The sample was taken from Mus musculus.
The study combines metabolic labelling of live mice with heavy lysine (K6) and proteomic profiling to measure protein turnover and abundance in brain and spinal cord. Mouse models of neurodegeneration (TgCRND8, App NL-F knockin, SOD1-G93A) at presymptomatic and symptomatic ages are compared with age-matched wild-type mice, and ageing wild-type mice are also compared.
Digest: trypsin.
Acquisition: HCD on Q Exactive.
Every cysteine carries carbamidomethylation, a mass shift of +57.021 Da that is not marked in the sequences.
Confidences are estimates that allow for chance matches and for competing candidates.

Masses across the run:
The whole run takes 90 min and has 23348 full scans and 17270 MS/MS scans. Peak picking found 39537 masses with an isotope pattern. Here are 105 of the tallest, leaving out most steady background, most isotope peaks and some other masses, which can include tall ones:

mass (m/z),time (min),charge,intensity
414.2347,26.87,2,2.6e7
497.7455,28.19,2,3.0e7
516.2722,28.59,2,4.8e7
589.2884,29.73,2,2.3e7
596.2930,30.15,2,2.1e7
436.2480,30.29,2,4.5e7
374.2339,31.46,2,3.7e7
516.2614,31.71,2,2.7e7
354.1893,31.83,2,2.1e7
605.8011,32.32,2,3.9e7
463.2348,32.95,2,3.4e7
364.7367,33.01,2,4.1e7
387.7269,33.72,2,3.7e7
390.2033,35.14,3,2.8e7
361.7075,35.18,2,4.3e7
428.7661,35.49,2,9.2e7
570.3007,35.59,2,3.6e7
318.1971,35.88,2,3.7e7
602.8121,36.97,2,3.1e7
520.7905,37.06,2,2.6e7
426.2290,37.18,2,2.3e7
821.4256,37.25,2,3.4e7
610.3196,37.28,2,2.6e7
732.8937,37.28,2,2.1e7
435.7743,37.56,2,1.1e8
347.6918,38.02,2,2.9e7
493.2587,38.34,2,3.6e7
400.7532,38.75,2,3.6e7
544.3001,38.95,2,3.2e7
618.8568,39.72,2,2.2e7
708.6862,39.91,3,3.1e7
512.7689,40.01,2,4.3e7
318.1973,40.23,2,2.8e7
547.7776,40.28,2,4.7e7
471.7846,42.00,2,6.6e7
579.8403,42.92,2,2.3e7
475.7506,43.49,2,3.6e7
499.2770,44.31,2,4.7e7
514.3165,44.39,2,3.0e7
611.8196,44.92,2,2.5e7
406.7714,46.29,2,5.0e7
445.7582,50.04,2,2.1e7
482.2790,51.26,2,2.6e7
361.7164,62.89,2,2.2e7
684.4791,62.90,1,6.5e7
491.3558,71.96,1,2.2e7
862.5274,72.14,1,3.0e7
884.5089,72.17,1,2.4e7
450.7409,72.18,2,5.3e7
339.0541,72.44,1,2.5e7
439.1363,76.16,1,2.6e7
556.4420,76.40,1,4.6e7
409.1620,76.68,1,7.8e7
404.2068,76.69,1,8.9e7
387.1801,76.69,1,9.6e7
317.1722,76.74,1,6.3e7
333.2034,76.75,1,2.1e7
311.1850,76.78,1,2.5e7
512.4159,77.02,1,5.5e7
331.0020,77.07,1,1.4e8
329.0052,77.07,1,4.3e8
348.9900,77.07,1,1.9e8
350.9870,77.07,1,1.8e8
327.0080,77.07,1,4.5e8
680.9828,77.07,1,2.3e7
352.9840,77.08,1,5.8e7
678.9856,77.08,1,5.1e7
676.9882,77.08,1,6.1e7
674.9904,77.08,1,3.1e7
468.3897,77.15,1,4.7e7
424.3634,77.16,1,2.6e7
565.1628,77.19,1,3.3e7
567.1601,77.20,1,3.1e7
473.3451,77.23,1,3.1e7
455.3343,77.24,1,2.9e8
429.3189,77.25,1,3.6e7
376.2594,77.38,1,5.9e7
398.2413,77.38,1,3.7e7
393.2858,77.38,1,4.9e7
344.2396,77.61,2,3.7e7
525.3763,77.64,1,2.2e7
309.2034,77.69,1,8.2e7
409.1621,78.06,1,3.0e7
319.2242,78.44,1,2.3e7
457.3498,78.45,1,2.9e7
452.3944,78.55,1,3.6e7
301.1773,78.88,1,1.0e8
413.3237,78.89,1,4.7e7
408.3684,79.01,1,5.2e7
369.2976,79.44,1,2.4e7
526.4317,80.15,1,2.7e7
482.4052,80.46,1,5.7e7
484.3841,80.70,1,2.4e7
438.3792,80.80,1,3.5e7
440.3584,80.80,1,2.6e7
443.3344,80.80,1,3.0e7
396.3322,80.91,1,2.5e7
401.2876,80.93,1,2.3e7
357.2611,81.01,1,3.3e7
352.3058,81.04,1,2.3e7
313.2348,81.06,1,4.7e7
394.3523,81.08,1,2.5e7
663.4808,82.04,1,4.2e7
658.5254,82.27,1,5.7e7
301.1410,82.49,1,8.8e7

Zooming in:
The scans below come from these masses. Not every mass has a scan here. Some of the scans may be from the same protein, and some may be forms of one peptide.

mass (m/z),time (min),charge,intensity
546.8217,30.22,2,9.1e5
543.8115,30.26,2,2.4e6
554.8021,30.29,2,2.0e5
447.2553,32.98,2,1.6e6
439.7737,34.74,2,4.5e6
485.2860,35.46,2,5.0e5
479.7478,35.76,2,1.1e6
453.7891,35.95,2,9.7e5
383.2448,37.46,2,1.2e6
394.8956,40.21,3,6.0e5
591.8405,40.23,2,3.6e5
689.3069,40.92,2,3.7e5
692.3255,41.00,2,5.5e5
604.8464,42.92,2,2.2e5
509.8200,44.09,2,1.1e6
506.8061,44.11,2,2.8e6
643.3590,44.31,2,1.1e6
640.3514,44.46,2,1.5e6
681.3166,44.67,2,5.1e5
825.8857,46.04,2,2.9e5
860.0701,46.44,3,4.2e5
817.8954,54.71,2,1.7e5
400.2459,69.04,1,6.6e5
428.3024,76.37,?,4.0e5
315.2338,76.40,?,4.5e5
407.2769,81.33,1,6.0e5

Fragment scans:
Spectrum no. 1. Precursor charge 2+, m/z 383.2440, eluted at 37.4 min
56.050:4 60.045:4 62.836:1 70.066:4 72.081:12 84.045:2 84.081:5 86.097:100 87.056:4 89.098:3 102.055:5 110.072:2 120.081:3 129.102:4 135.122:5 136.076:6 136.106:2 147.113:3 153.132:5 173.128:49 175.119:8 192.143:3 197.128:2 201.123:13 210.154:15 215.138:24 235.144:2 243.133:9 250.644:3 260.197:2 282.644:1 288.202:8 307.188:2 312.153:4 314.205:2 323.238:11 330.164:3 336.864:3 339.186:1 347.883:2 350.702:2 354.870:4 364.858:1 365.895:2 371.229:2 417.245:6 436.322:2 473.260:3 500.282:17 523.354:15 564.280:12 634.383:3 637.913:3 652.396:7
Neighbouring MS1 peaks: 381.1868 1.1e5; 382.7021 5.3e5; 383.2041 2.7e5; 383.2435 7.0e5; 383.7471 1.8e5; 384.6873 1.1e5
Matched peaks: 60.045 [imm(S)] | 84.045 [imm(E-H2O)] | 86.097 [imm(L/I)] | 102.055 [imm(E)] | 135.122 [y1-H2O] | 136.106 [y1-NH3] | 153.132 [y1] | 173.128 [internal SL-CO] | 192.143 [y2-H2O] | 201.123 [internal SL] | 210.154 [y2] | 215.138 [a2] | 243.133 [b2] | 312.153 [b3-H2O] | 314.205 [internal SLL] | 323.238 [y3] | 330.164 [b3] | 371.229 [internal SLLG] | 436.322 [y4] | 523.354 [y5] | 634.383 [y6-H2O] | 652.396 [y6]
Suggested sequence: LESLLGK[Label:13C(6)] - 0.99

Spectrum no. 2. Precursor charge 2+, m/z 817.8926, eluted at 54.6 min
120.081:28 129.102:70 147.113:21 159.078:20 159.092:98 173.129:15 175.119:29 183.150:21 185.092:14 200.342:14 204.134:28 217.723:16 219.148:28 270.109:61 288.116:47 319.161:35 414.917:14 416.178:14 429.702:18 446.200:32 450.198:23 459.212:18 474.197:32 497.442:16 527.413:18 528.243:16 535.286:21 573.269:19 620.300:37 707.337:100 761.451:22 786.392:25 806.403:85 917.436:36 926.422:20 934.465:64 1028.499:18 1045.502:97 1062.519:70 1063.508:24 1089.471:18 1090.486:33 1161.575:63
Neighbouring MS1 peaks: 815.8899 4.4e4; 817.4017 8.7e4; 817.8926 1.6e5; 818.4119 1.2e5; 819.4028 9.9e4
Matched peaks: 129.102 [y1-H2O] | 147.113 [y1] | 159.078 [b2] | 159.092 [imm(W)] | 204.134 [y2] | 270.109 [b3-H2O] | 288.116 [b3] | 319.161 [y3] | 446.200 [a4] | 450.198 [y4] | 474.197 [b4] | 573.269 [b5] | 620.300 [y6] | 707.337 [y7] | 806.403 [y8] | 917.436 [y9-NH3] | 934.465 [y9] | 1045.502 [y10-NH3] | 1062.519 [y10] | 1161.575 [y11]
Suggested sequence: ASEWVQQVSGLMDGK - 0.99

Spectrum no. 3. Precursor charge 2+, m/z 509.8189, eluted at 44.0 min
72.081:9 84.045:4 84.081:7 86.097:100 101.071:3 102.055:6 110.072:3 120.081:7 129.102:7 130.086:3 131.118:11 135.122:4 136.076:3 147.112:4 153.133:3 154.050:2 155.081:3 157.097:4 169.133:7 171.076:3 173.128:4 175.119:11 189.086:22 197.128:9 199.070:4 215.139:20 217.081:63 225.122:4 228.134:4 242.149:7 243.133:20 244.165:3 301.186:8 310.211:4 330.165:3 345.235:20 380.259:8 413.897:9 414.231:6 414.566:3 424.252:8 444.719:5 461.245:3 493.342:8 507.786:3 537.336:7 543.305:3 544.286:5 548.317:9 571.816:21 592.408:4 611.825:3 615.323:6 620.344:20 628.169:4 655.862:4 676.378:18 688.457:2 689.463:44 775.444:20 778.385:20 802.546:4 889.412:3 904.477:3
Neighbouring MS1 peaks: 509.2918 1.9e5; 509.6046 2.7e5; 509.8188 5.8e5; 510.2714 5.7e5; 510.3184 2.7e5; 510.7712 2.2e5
Matched peaks: 72.081 [imm(V)] | 84.045 [imm(E-H2O)] | 86.097 [imm(L/I)] | 102.055 [imm(E)] | 135.122 [y1-H2O] | 153.133 [y1] | 169.133 [internal PV-CO] | 189.086 [a2] | 197.128 [internal PV] | 199.070 [b2-H2O] | 215.139 [internal EI-CO] | 217.081 [b2] | 225.122 [internal EI-H2O] | 228.134 [internal IN] | 243.133 [internal EI] | 310.211 [internal IPV] | 330.165 [b3] | 345.235 [y6^2] | 380.259 [y3] | 424.252 [internal PVIN] | 493.342 [y4] | 537.336 [internal PVINL] | 592.408 [y5] | 689.463 [y6] | 802.546 [y7]
Suggested sequence: SEIPVINLK[Label:13C(6)] - 0.99

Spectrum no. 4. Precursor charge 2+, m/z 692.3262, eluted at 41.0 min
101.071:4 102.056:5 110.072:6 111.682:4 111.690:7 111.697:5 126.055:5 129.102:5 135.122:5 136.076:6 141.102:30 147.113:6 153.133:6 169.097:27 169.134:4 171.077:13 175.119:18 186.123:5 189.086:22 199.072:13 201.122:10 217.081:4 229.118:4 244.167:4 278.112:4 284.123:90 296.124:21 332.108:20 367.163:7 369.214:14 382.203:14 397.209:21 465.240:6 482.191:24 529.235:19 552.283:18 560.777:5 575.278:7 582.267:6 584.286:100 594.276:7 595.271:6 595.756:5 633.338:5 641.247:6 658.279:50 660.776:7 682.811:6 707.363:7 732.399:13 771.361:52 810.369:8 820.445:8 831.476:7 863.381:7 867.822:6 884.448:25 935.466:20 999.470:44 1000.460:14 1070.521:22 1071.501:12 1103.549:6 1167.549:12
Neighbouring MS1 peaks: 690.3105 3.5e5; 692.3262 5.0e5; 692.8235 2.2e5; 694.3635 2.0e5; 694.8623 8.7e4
Matched peaks: 102.056 [a1] | 135.122 [y1-H2O] | 141.102 [internal PA-CO] | 153.133 [y1] | 169.097 [internal PA] | 189.086 [a2] | 199.072 [b2-H2O] | 201.122 [internal DL-CO] | 217.081 [b2] | 229.118 [internal DL] | 284.123 [internal PAD] | 296.124 [b3-H2O] | 367.163 [b4-H2O] | 382.203 [y3] | 397.209 [internal PADL] | 465.240 [y4-CH4SO] | 482.191 [b5-H2O] | 529.235 [y4] | 552.283 [y10-CH4SO^2] | 575.278 [y10-H2O^2] | 584.286 [y10^2] | 595.271 [b6-H2O] | 641.247 [y5-NH3] | 658.279 [y5] | 707.363 [y6-CH4SO] | 771.361 [y6] | 820.445 [y7-CH4SO] | 884.448 [y7] | 999.470 [y8] | 1070.521 [y9] | 1167.549 [y10]
Suggested sequence: ESPADLLEM[Oxidation]NDK[Label:13C(6)] - 0.99

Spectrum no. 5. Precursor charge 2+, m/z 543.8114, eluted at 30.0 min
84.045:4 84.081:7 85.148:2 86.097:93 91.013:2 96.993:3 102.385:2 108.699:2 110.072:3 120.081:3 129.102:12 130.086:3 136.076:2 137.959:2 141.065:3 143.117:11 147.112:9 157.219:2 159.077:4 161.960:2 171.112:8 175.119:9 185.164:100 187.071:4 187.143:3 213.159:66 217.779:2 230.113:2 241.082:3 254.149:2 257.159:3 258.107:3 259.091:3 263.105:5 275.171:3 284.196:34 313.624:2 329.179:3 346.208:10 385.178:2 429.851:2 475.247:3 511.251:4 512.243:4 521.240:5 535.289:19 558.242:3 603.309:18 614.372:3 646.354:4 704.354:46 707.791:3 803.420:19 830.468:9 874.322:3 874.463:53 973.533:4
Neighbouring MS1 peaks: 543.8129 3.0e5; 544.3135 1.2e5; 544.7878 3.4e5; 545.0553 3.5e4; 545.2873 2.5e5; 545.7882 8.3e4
Matched peaks: 84.045 [imm(E-H2O)] | 84.081 [imm(K-NH3)] | 86.097 [imm(L/I)] | 129.102 [y1-H2O] | 130.086 [y1-NH3] | 141.065 [internal TG-H2O] | 143.117 [internal VA-CO] | 147.112 [y1] | 159.077 [internal TG] | 171.112 [internal VA] | 185.164 [a2] | 213.159 [b2] | 230.113 [internal TGA] | 257.159 [y2-H2O] | 258.107 [internal GAE] | 275.171 [y2] | 284.196 [b3] | 329.179 [y3-NH3] | 346.208 [y3] | 475.247 [y4] | 535.289 [precursor-NH3^2] | 603.309 [y6] | 704.354 [y7] | 803.420 [y8] | 874.463 [y9] | 973.533 [y10]
Suggested sequence: IVAVTGAEAQK - 0.99

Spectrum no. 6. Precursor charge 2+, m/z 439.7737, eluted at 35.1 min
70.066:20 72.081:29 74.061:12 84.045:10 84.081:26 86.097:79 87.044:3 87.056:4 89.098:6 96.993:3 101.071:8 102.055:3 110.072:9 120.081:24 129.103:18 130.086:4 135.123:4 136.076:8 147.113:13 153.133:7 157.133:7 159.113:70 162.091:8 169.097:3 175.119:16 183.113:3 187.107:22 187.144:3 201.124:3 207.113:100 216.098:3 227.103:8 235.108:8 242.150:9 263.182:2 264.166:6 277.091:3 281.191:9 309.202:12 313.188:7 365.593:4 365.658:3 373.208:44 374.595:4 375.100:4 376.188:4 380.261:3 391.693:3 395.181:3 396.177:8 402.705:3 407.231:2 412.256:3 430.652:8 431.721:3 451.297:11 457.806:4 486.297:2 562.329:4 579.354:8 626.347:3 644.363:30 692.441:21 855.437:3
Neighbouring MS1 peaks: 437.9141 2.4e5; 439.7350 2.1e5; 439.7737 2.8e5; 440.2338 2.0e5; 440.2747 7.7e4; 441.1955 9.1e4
Matched peaks: 72.081 [imm(V)] | 84.045 [imm(Q-NH3)] | 86.097 [imm(L/I)] | 101.071 [imm(Q)] | 135.123 [y1-H2O] | 153.133 [y1] | 159.113 [a2] | 169.097 [b2-H2O] | 187.107 [b2] | 263.182 [y2-H2O] | 264.166 [y2-NH3] | 281.191 [y2] | 313.188 [internal LQA] | 380.261 [y3] | 412.256 [internal VLQA] | 451.297 [y4] | 562.329 [y5-NH3] | 579.354 [y5] | 692.441 [y6]
Suggested sequence: SVLQAVQK[Label:13C(6)] - 0.50; SVIQAVQK[Label:13C(6)] - 0.50

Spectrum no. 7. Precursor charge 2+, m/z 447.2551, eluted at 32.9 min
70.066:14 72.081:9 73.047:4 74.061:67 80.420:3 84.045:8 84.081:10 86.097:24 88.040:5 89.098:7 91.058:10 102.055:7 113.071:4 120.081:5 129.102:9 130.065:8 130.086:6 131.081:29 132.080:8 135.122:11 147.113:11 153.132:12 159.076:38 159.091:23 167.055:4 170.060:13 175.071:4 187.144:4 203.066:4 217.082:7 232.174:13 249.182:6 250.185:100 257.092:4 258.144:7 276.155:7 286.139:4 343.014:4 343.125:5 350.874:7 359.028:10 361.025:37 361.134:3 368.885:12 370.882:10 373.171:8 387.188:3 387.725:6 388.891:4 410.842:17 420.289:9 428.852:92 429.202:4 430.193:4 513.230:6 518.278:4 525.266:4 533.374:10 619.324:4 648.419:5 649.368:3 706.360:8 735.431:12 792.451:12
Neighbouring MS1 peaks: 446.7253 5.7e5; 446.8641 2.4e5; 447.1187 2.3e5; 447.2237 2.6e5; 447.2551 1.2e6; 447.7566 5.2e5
Matched peaks: 70.066 [imm(P)] | 74.061 [a1] | 86.097 [imm(L/I)] | 88.040 [imm(D)] | 131.081 [a2] | 135.122 [y1-H2O] | 153.132 [y1] | 159.076 [b2] | 175.071 [internal SD-CO] | 203.066 [internal SD] | 232.174 [y2-H2O] | 250.185 [y2] | 286.139 [internal DLG] | 343.125 [b4-H2O] | 361.134 [b4] | 373.171 [internal GSDL] | 387.725 [y8-H2O^2] | 420.289 [y4] | 513.230 [b6-H2O] | 533.374 [y5] | 735.431 [y7] | 792.451 [y8]
Suggested sequence: TGSDLGIPK[Label:13C(6)] - 0.99

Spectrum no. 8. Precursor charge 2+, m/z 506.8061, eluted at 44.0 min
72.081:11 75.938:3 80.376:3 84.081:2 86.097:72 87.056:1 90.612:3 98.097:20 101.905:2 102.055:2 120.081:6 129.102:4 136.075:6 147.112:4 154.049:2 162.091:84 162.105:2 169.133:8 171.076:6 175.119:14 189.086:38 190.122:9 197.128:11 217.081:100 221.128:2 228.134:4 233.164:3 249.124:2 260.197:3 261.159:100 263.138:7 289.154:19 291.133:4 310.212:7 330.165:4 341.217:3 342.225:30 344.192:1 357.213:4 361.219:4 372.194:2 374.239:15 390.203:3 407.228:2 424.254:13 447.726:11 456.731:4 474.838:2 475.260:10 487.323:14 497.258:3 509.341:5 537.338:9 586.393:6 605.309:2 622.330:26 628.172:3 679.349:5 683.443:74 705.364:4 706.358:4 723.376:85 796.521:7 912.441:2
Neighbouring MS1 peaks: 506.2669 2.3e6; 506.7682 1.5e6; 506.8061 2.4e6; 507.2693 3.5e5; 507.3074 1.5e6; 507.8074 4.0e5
Against scan 3, this peptide measures about 6.03 Da lighter. Shared peaks include scan 3's b2 and b3. Shifted by that mass: that scan's y1 to 147.112, y3 to 374.239, y4 to 487.323, y5 to 586.393, y6 to 683.443.
Matched peaks: 72.081 [imm(V)] | 84.081 [imm(K-NH3)] | 86.097 [imm(L/I)] | 87.056 [imm(N)] | 102.055 [imm(E)] | 129.102 [y1-H2O] | 147.112 [y1] | 169.133 [internal PV-CO] | 189.086 [a2] | 197.128 [internal PV] | 217.081 [b2] | 228.134 [internal IN] | 260.197 [y2] | 310.212 [internal IPV] | 330.165 [b3] | 341.217 [internal INL] | 342.225 [y6^2] | 357.213 [y3-NH3] | 374.239 [y3] | 424.254 [internal PVIN] | 487.323 [y4] | 537.338 [internal PVINL] | 586.393 [y5] | 683.443 [y6] | 796.521 [y7]
Suggested sequence: SEIPVINLK - 0.99

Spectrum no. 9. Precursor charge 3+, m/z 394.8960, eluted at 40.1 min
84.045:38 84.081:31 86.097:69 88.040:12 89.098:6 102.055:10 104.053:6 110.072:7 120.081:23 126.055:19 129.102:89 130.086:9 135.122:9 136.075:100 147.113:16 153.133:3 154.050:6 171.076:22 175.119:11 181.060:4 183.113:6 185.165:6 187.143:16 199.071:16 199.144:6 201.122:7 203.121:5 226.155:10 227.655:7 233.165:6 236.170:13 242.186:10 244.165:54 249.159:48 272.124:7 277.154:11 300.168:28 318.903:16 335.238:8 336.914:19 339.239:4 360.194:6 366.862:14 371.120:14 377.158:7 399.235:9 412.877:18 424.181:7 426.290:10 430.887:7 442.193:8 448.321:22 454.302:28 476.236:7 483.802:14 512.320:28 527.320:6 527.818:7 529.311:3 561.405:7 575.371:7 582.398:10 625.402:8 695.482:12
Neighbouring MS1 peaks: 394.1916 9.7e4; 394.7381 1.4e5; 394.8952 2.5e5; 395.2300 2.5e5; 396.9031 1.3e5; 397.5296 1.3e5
Matched peaks: 84.045 [imm(E-H2O)] | 84.081 [imm(K-NH3)] | 86.097 [imm(L/I)] | 88.040 [imm(D)] | 102.055 [a1] | 129.102 [y1-H2O] | 130.086 [y1-NH3] | 147.113 [y1] | 199.071 [b2-H2O] | 226.155 [y2-H2O] | 227.655 [y4^2] | 244.165 [y2] | 272.124 [internal DGV] | 339.239 [y3-H2O] | 371.120 [b4-H2O] | 426.290 [y8^2] | 454.302 [y4] | 483.802 [y9^2] | 527.320 [y10^2] | 527.818 [y10^2+i] | 582.398 [y5] | 695.482 [y6]
Suggested sequence: ESDGVLKPLPK - 0.99

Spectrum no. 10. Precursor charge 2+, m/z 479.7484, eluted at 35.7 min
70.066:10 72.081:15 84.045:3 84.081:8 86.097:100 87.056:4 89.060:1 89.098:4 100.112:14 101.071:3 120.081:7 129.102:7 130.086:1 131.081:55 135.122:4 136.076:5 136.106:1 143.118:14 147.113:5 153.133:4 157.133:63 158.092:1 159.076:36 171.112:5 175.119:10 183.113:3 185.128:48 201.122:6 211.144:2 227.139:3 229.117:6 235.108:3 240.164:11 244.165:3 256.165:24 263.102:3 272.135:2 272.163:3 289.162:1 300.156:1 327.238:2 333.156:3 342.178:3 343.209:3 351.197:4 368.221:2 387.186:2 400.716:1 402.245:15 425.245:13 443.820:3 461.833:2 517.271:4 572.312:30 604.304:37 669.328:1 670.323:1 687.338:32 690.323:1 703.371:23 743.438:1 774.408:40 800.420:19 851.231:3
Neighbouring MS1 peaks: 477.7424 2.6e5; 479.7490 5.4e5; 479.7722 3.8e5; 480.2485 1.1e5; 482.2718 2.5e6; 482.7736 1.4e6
Matched peaks: 84.045 [imm(Q-NH3)] | 86.097 [imm(L/I)] | 101.071 [imm(Q)] | 120.081 [imm(F)] | 131.081 [a2] | 135.122 [y1-H2O] | 136.106 [y1-NH3] | 153.133 [y1] | 157.133 [internal AL-CO] | 159.076 [b2] | 185.128 [internal AL] | 201.122 [internal LD-CO] | 229.117 [internal LD] | 235.108 [internal DF-CO] | 240.164 [y2] | 244.165 [a3] | 263.102 [internal DF] | 272.163 [b3] | 300.156 [internal ALD] | 333.156 [internal FGQ] | 351.197 [y3-NH3] | 368.221 [y3] | 387.186 [b4] | 400.716 [y7^2] | 425.245 [y4] | 572.312 [y5] | 669.328 [y6-H2O] | 687.338 [y6] | 800.420 [y7]
Suggested sequence: SALDFGQSK[Label:13C(6)] - 0.99

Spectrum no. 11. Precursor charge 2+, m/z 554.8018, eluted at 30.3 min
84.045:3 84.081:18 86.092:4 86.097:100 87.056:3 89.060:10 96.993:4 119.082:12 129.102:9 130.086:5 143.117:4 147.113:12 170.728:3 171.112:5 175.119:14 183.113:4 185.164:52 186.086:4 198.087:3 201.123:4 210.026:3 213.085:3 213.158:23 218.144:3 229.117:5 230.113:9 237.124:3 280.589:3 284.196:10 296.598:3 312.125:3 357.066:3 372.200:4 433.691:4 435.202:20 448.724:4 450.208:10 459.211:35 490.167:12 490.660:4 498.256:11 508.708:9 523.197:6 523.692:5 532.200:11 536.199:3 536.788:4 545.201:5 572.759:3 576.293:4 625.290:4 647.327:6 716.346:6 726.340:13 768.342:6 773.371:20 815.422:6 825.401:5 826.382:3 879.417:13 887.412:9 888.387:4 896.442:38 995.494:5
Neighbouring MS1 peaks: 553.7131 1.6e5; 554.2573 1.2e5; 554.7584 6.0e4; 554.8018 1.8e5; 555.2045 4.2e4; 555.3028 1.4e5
Compared with scan 5, this peptide measures about 21.98 Da heavier. The peaks in common include that scan's b2, b3 and y1. Shifted by that mass: that scan's y6 to 625.290, y7 to 726.340, y8 to 825.401, y9 to 896.442, y10 to 995.494.
Matched peaks: 84.045 [imm(Q-NH3)] | 84.081 [imm(K-NH3)] | 86.097 [imm(L/I)] | 129.102 [y1-H2O] | 130.086 [y1-NH3] | 143.117 [internal VA-CO] | 147.113 [y1] | 171.112 [internal VA] | 183.113 [internal VT-H2O] | 185.164 [a2] | 201.123 [internal VT] | 213.158 [b2] | 230.113 [internal TGA] | 284.196 [b3] | 448.724 [y9^2] | 498.256 [y10^2] | 625.290 [y6] | 726.340 [y7] | 825.401 [y8] | 879.417 [y9-NH3] | 896.442 [y9] | 995.494 [y10]
Suggested sequence: IVAVTGAEAQK, carrying a sodium ion in place of a proton (+21.982 Da) at an undetermined site - 0.90

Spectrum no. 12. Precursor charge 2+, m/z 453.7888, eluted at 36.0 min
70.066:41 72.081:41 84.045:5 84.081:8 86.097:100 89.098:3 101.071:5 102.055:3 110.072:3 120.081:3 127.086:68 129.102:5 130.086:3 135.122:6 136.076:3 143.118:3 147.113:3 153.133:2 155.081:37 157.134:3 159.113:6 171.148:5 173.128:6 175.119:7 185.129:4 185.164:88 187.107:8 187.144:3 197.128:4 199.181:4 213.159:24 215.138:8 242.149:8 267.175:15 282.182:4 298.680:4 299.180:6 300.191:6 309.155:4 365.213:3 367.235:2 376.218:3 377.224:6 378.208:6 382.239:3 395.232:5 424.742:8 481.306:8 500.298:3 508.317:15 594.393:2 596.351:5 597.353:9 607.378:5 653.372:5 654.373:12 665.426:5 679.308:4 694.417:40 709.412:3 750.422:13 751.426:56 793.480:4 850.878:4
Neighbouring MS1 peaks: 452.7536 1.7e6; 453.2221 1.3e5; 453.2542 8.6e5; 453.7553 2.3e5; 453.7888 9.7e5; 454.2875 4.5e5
Matched peaks: 72.081 [imm(V)] | 84.045 [imm(Q-NH3)] | 86.097 [imm(L/I)] | 101.071 [imm(Q)] | 135.122 [y1-H2O] | 153.133 [y1] | 159.113 [internal VS-CO] | 185.164 [a2] | 187.107 [internal VS] | 213.159 [b2] | 242.149 [internal LQ] | 267.175 [y2] | 282.182 [b3-H2O] | 300.191 [b3] | 377.224 [y3-H2O] | 378.208 [y3-NH3] | 395.232 [y3] | 508.317 [y4] | 607.378 [y5] | 694.417 [y6] | 793.480 [y7]
Suggested sequence: LVSVLQNK[Label:13C(6)] - 0.99

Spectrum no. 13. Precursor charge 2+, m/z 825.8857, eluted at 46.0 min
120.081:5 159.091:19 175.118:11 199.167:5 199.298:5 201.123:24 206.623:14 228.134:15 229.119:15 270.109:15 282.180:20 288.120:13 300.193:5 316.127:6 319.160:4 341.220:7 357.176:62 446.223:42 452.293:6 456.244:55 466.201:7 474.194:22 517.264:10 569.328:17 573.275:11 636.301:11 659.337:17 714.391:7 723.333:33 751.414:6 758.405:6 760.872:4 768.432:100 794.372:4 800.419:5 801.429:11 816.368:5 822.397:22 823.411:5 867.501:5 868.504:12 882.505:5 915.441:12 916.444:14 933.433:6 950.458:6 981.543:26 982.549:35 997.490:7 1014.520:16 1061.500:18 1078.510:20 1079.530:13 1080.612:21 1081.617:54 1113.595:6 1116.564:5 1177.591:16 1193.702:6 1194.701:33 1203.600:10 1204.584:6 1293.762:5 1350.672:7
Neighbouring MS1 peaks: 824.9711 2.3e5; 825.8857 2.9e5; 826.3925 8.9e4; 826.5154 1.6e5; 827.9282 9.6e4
Relative to scan 2, the neutral mass is about 15.99 Da heavier. The peaks in common include scan 2's b3, b4, b5 and y3. Shifted by that mass: scan 2's y6 to 636.301, y7 to 723.333, y8 to 822.397, y9 to 950.458, y10 to 1078.510.
Matched peaks: 159.091 [imm(W)] | 270.109 [b3-H2O] | 288.120 [b3] | 319.160 [y3] | 466.201 [y4] | 474.194 [b4] | 573.275 [b5] | 636.301 [y6] | 659.337 [y7-CH4SO] | 723.333 [y7] | 758.405 [y8-CH4SO] | 822.397 [y8] | 933.433 [y9-NH3] | 950.458 [y9] | 997.490 [b9-H2O] | 1014.520 [y10-CH4SO] | 1061.500 [y10-NH3] | 1078.510 [y10] | 1113.595 [y11-CH4SO] | 1177.591 [y11]
Suggested sequence: ASEWVQQVSGLM[Oxidation]DGK - 0.90
Apparently also in the isolation window: DIQVIVNVPPTVQAR (2+, m/z 824.97): 175.118 [y1] | 229.119 [b2] | 357.176 [b3] | 456.244 [b4] | 569.328 [b5] | 768.432 [y7] | 867.501 [y8] | 981.543 [y9] | 1080.612 [y10] | 1193.702 [y11]

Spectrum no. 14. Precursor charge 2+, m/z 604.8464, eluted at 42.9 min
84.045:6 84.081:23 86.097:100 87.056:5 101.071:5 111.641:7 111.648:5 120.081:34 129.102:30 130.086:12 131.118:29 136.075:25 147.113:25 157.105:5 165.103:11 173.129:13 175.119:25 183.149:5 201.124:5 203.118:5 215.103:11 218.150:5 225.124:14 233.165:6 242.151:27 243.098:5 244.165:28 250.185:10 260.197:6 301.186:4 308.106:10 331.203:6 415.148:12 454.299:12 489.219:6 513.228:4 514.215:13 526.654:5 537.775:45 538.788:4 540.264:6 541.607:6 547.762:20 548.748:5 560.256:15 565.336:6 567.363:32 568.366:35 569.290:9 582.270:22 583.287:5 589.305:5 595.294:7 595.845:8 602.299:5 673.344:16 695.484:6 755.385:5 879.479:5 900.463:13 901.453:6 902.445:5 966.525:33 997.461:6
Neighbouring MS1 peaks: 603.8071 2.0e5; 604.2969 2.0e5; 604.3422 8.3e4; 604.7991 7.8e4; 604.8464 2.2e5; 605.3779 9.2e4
Compared with scan 9, this peptide measures about 26.01 Da heavier. The peaks in common include that scan's y1, y2, y4 and y6.
Matched peaks: 84.045 [imm(E-H2O)] | 84.081 [imm(K-NH3)] | 86.097 [imm(L/I)] | 129.102 [y1-H2O] | 130.086 [y1-NH3] | 147.113 [y1] | 215.103 [a2] | 243.098 [b2] | 244.165 [y2] | 415.148 [b4] | 454.299 [y4] | 514.215 [b5] | 595.845 [precursor-H2O^2] | 695.484 [y6] | 755.385 [b7]
Suggested sequence: [Delta:H(2)C(2)]-ESDGVLKPLPK - 0.85

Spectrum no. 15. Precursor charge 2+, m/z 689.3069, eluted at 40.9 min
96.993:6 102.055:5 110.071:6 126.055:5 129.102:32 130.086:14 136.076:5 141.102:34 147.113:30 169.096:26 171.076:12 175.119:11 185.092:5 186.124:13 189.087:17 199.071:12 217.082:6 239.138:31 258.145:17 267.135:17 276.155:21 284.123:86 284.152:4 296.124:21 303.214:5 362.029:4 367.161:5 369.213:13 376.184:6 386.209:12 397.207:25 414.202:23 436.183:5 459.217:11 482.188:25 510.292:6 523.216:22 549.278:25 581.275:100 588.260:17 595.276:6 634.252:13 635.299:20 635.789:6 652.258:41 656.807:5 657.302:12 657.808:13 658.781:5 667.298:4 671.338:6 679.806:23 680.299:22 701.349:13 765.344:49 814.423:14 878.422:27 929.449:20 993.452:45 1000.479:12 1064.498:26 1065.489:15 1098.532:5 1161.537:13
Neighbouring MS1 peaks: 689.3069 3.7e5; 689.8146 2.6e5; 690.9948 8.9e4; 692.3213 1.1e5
Against scan 4, the neutral mass is about 6.04 Da lighter. The peaks in common include that scan's b2. Shifted by that mass, divided by the ion's charge: scan 4's y7 to 878.422, y8 to 993.452, y9 to 1064.498, y10^2 to 581.275.
Matched peaks: 102.055 [a1] | 129.102 [y1-H2O] | 130.086 [y1-NH3] | 141.102 [internal PA-CO] | 147.113 [y1] | 169.096 [internal PA] | 185.092 [internal SP] | 189.087 [a2] | 199.071 [b2-H2O] | 217.082 [b2] | 284.123 [internal PAD] | 296.124 [b3-H2O] | 367.161 [b4-H2O] | 376.184 [y3] | 397.207 [internal PADL] | 459.217 [y4-CH4SO] | 482.188 [b5-H2O] | 510.292 [internal PADLL] | 523.216 [y4] | 549.278 [y10-CH4SO^2] | 581.275 [y10^2] | 588.260 [y5-CH4SO] | 595.276 [b6-H2O] | 634.252 [y5-H2O] | 652.258 [y5] | 680.299 [precursor-H2O^2] | 701.349 [y6-CH4SO] | 765.344 [y6] | 814.423 [y7-CH4SO] | 878.422 [y7] | 929.449 [y8-CH4SO] | 993.452 [y8] | 1064.498 [y9] | 1161.537 [y10]
Suggested sequence: ESPADLLEM[Oxidation]NDK - 0.90

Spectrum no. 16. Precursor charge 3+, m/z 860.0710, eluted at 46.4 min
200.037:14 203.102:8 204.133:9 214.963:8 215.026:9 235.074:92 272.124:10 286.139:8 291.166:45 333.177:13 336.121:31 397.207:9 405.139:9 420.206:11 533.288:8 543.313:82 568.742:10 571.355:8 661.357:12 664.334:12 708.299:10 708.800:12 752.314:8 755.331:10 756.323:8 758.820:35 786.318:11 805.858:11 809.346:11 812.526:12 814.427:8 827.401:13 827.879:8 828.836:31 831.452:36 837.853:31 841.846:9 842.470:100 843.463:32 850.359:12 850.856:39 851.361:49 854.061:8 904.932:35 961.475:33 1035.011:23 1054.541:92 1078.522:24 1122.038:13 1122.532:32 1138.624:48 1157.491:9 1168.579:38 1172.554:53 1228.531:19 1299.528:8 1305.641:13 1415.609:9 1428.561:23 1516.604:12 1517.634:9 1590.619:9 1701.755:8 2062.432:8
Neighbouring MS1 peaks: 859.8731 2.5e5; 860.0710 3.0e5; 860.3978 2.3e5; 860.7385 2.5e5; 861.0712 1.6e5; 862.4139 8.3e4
Matched peaks: 203.102 [internal TT] | 235.074 [b2] | 272.124 [b3-CH4SO] | 333.177 [y3] | 336.121 [b3] | 397.207 [internal PTTP] | 405.139 [b4-H2O] | 543.313 [y5] | 842.470 [y8] | 854.061 [precursor-H2O^3] | 904.932 [y17^2] | 961.475 [y18^2] | 1035.011 [y19^2] | 1054.541 [y10] | 1078.522 [y20^2] | 1122.038 [y21^2] | 1122.532 [y21^2+i] | 1168.579 [y11] | 1172.554 [y22^2] | 1305.641 [y12]
Suggested sequence: SM[Oxidation]TSSFLSSSEIHNPDPTTPLGEK - 0.99

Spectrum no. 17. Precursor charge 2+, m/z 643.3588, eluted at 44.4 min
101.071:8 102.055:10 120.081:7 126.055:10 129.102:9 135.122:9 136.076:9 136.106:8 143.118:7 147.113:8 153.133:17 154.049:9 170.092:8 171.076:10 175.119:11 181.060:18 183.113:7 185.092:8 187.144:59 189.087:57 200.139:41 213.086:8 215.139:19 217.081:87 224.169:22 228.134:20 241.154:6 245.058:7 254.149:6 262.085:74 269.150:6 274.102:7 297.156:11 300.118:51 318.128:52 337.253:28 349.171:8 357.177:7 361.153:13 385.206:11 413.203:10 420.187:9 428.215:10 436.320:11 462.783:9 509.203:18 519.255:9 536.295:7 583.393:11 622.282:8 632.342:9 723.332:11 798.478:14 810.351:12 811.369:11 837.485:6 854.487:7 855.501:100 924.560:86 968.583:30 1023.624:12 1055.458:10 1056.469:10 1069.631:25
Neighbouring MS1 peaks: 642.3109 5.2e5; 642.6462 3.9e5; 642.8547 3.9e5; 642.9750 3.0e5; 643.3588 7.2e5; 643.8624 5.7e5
Matched peaks: 101.071 [imm(Q)] | 102.055 [imm(E)] | 120.081 [imm(F)] | 135.122 [y1-H2O] | 136.106 [y1-NH3] | 153.133 [y1] | 187.144 [internal TL-CO] | 189.087 [a2] | 215.139 [internal TL] | 217.081 [b2] | 224.169 [y2] | 300.118 [b3-H2O] | 318.128 [b3] | 337.253 [y3] | 413.203 [b4-H2O] | 420.187 [internal GSQF] | 436.320 [y4] | 583.393 [y5] | 798.478 [y7] | 837.485 [y8-H2O] | 855.501 [y8] | 968.583 [y9] | 1069.631 [y10]
Suggested sequence: SETLGSQFVLAK[Label:13C(6)] - 0.99

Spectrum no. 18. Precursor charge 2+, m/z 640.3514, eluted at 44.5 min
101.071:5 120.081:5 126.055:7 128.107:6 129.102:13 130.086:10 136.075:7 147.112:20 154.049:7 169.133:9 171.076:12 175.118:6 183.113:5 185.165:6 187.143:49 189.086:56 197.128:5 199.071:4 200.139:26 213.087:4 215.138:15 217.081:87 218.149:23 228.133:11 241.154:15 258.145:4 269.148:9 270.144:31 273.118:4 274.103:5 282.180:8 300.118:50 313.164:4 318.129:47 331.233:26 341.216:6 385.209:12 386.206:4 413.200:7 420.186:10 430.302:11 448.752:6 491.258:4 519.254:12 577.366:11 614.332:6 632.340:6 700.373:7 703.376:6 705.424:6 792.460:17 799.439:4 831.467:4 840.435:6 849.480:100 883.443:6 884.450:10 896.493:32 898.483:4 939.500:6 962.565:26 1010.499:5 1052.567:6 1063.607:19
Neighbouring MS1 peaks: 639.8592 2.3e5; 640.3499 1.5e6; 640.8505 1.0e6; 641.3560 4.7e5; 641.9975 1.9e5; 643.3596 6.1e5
Against scan 17, this peptide measures about 6.01 Da lighter. Recurring here: scan 17's b2 and b3. Shifted by that mass: scan 17's y1 to 147.112, y2 to 218.149, y3 to 331.233, y4 to 430.302, y5 to 577.366.
Matched peaks: 101.071 [imm(Q)] | 120.081 [imm(F)] | 129.102 [y1-H2O] | 130.086 [y1-NH3] | 147.112 [y1] | 187.143 [internal TL-CO] | 189.086 [a2] | 197.128 [internal TL-H2O] | 199.071 [b2-H2O] | 200.139 [y2-H2O] | 215.138 [internal TL] | 217.081 [b2] | 218.149 [y2] | 258.145 [internal LGS] | 273.118 [internal GSQ] | 300.118 [b3-H2O] | 318.129 [b3] | 331.233 [y3] | 413.200 [b4-H2O] | 420.186 [internal GSQF] | 430.302 [y4] | 577.366 [y5] | 705.424 [y6] | 792.460 [y7] | 831.467 [y8-H2O] | 849.480 [y8] | 962.565 [y9] | 1063.607 [y10]
Suggested sequence: SETLGSQFVLAK - 0.99

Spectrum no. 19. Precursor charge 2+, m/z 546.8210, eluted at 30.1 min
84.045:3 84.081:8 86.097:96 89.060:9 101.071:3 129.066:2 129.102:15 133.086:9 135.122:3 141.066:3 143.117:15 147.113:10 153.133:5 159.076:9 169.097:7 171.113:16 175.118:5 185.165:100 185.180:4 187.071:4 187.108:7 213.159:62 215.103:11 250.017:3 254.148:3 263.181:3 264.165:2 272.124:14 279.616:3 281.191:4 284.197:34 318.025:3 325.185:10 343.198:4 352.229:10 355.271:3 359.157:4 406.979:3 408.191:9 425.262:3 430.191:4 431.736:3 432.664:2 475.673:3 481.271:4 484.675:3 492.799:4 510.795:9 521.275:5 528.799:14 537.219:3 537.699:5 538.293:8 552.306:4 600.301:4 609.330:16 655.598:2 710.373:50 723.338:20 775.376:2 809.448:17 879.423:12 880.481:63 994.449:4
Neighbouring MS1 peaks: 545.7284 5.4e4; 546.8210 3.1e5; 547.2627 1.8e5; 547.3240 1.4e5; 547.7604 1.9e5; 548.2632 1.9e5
Against scan 5, the neutral mass is about 6.02 Da heavier. Shared peaks include scan 5's b2 and b3. Moved by the same mass: scan 5's y1 to 153.133, y2 to 281.191, y3 to 352.229, y4 to 481.271, y6 to 609.330.
Matched peaks: 84.045 [imm(E-H2O)] | 86.097 [imm(L/I)] | 101.071 [imm(Q)] | 129.066 [internal GA] | 135.122 [y1-H2O] | 141.066 [internal TG-H2O] | 143.117 [internal VA-CO] | 153.133 [y1] | 159.076 [internal TG] | 171.113 [internal VA] | 185.165 [a2] | 213.159 [b2] | 263.181 [y2-H2O] | 264.165 [y2-NH3] | 272.124 [internal AEA] | 281.191 [y2] | 284.197 [b3] | 352.229 [y3] | 359.157 [internal TGAE] | 431.736 [y9-H2O^2] | 481.271 [y4] | 552.306 [y5] | 609.330 [y6] | 710.373 [y7] | 809.448 [y8] | 880.481 [y9]
Suggested sequence: IVAVTGAEAQK[Label:13C(6)] - 0.99

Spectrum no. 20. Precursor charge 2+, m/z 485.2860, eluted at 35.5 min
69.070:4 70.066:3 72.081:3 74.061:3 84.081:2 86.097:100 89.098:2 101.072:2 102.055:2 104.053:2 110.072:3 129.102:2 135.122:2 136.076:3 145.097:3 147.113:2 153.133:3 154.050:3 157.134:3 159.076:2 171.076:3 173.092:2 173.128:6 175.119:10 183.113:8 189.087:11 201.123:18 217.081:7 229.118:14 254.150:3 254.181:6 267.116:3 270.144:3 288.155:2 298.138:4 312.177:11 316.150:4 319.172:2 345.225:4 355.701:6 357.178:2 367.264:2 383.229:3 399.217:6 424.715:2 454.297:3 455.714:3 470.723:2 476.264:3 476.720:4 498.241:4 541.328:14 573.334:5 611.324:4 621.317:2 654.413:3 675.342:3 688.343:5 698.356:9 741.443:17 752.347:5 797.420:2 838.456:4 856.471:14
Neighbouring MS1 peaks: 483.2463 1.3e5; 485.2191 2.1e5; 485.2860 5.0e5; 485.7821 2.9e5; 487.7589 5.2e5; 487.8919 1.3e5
Matched peaks: 74.061 [imm(T)] | 86.097 [imm(L/I)] | 135.122 [y1-H2O] | 153.133 [y1] | 201.123 [a2] | 229.118 [b2] | 254.181 [y2] | 288.155 [a3] | 298.138 [b3-H2O] | 316.150 [b3] | 367.264 [y3] | 454.297 [y4] | 541.328 [y5] | 654.413 [y6] | 741.443 [y7] | 838.456 [y8-H2O] | 856.471 [y8]
Suggested sequence: IDSISSLTK[Label:13C(6)] - 0.99

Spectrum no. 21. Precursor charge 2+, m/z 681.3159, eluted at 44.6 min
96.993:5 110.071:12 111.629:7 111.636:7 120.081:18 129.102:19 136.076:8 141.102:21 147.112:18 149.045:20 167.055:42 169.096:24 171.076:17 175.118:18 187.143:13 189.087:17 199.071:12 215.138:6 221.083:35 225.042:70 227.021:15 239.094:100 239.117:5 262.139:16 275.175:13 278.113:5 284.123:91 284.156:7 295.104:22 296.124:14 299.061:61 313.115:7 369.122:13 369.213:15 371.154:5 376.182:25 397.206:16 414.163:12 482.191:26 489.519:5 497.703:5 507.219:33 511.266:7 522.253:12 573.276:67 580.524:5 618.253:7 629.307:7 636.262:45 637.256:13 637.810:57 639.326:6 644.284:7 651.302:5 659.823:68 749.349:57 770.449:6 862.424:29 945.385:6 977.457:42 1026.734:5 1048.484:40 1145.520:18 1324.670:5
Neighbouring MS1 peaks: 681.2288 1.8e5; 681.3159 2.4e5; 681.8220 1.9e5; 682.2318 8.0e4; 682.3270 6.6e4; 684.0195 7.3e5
Compared with scan 15, this peptide measures about 15.98 Da lighter. The peaks in common include that scan's y1 and y3. Moved by the same mass, divided by the ion's charge: scan 15's y5 to 636.262, y6 to 749.349, y7 to 862.424, y8 to 977.457, y10^2 to 573.276.
Matched peaks: 129.102 [y1-H2O] | 147.112 [y1] | 189.087 [a2] | 199.071 [b2-H2O] | 262.139 [y2] | 284.123 [internal PAD] | 296.124 [b3-H2O] | 371.154 [internal SPAD] | 376.182 [y3] | 397.206 [internal PADL] | 482.191 [b5-H2O] | 507.219 [y4] | 573.276 [y10^2] | 618.253 [y5-H2O] | 636.262 [y5] | 749.349 [y6] | 862.424 [y7] | 977.457 [y8] | 1048.484 [y9]
Suggested sequence: ESPADLLEMNDK - 0.99

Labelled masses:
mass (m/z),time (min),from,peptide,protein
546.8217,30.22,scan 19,IVAVTGAEAQK[Label:13C(6)],Aars1
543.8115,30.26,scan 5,IVAVTGAEAQK,Aars1
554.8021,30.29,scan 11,IVAVTGAEAQK + a sodium ion in place of a proton (+21.982 Da) (site open),Aars1
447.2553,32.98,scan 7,TGSDLGIPK[Label:13C(6)],Rtn3
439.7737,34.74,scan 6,SVLQAVQK[Label:13C(6)] (I or L uncertain),Rtn3 (or a close relative)
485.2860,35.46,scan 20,IDSISSLTK[Label:13C(6)],Rtn3
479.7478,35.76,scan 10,SALDFGQSK[Label:13C(6)],Rtn3
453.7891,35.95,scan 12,LVSVLQNK[Label:13C(6)],Aars1
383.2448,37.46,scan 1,LESLLGK[Label:13C(6)],Rtn3 (or a close relative)
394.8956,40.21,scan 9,ESDGVLKPLPK,Aars1
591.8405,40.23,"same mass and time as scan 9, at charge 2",ESDGVLKPLPK,Aars1
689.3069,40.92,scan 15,ESPADLLEM[Oxidation]NDK,Rtn3
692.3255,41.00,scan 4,ESPADLLEM[Oxidation]NDK[Label:13C(6)],Rtn3
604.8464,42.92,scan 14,[Delta:H(2)C(2)]-ESDGVLKPLPK,Aars1
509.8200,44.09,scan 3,SEIPVINLK[Label:13C(6)],Rtn3
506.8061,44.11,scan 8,SEIPVINLK,Rtn3
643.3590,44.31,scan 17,SETLGSQFVLAK[Label:13C(6)],Rtn3
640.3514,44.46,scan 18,SETLGSQFVLAK,Rtn3
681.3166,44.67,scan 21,ESPADLLEMNDK,Rtn3
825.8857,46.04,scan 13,ASEWVQQVSGLM[Oxidation]DGK,Aars1
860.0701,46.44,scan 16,SM[Oxidation]TSSFLSSSEIHNPDPTTPLGEK,Rtn3
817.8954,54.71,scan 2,ASEWVQQVSGLMDGK,Aars1
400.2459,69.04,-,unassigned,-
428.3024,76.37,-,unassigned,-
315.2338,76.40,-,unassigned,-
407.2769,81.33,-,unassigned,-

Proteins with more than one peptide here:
- Scans 1, 3, 4, 6, 7, 8, 10, 15, 16, 17, 18, 20 and 21: 9 peptides of Reticulon-3 (Rtn3, Q9ES97). These scans cover residues 82-117, 199-207, 269-280, 358-366, 582-588, 732-740, 750-758 and 830-837 of its 964 residues. 2 of the peptides could also come from a close relative.
- Scans 2, 5, 9, 11, 12, 13, 14 and 19: 4 peptides of Alanine--tRNA ligase, cytoplasmic (Aars1, Q8BGQ7). These scans cover residues 225-235, 247-254, 752-762 and 916-930 of its 968 residues.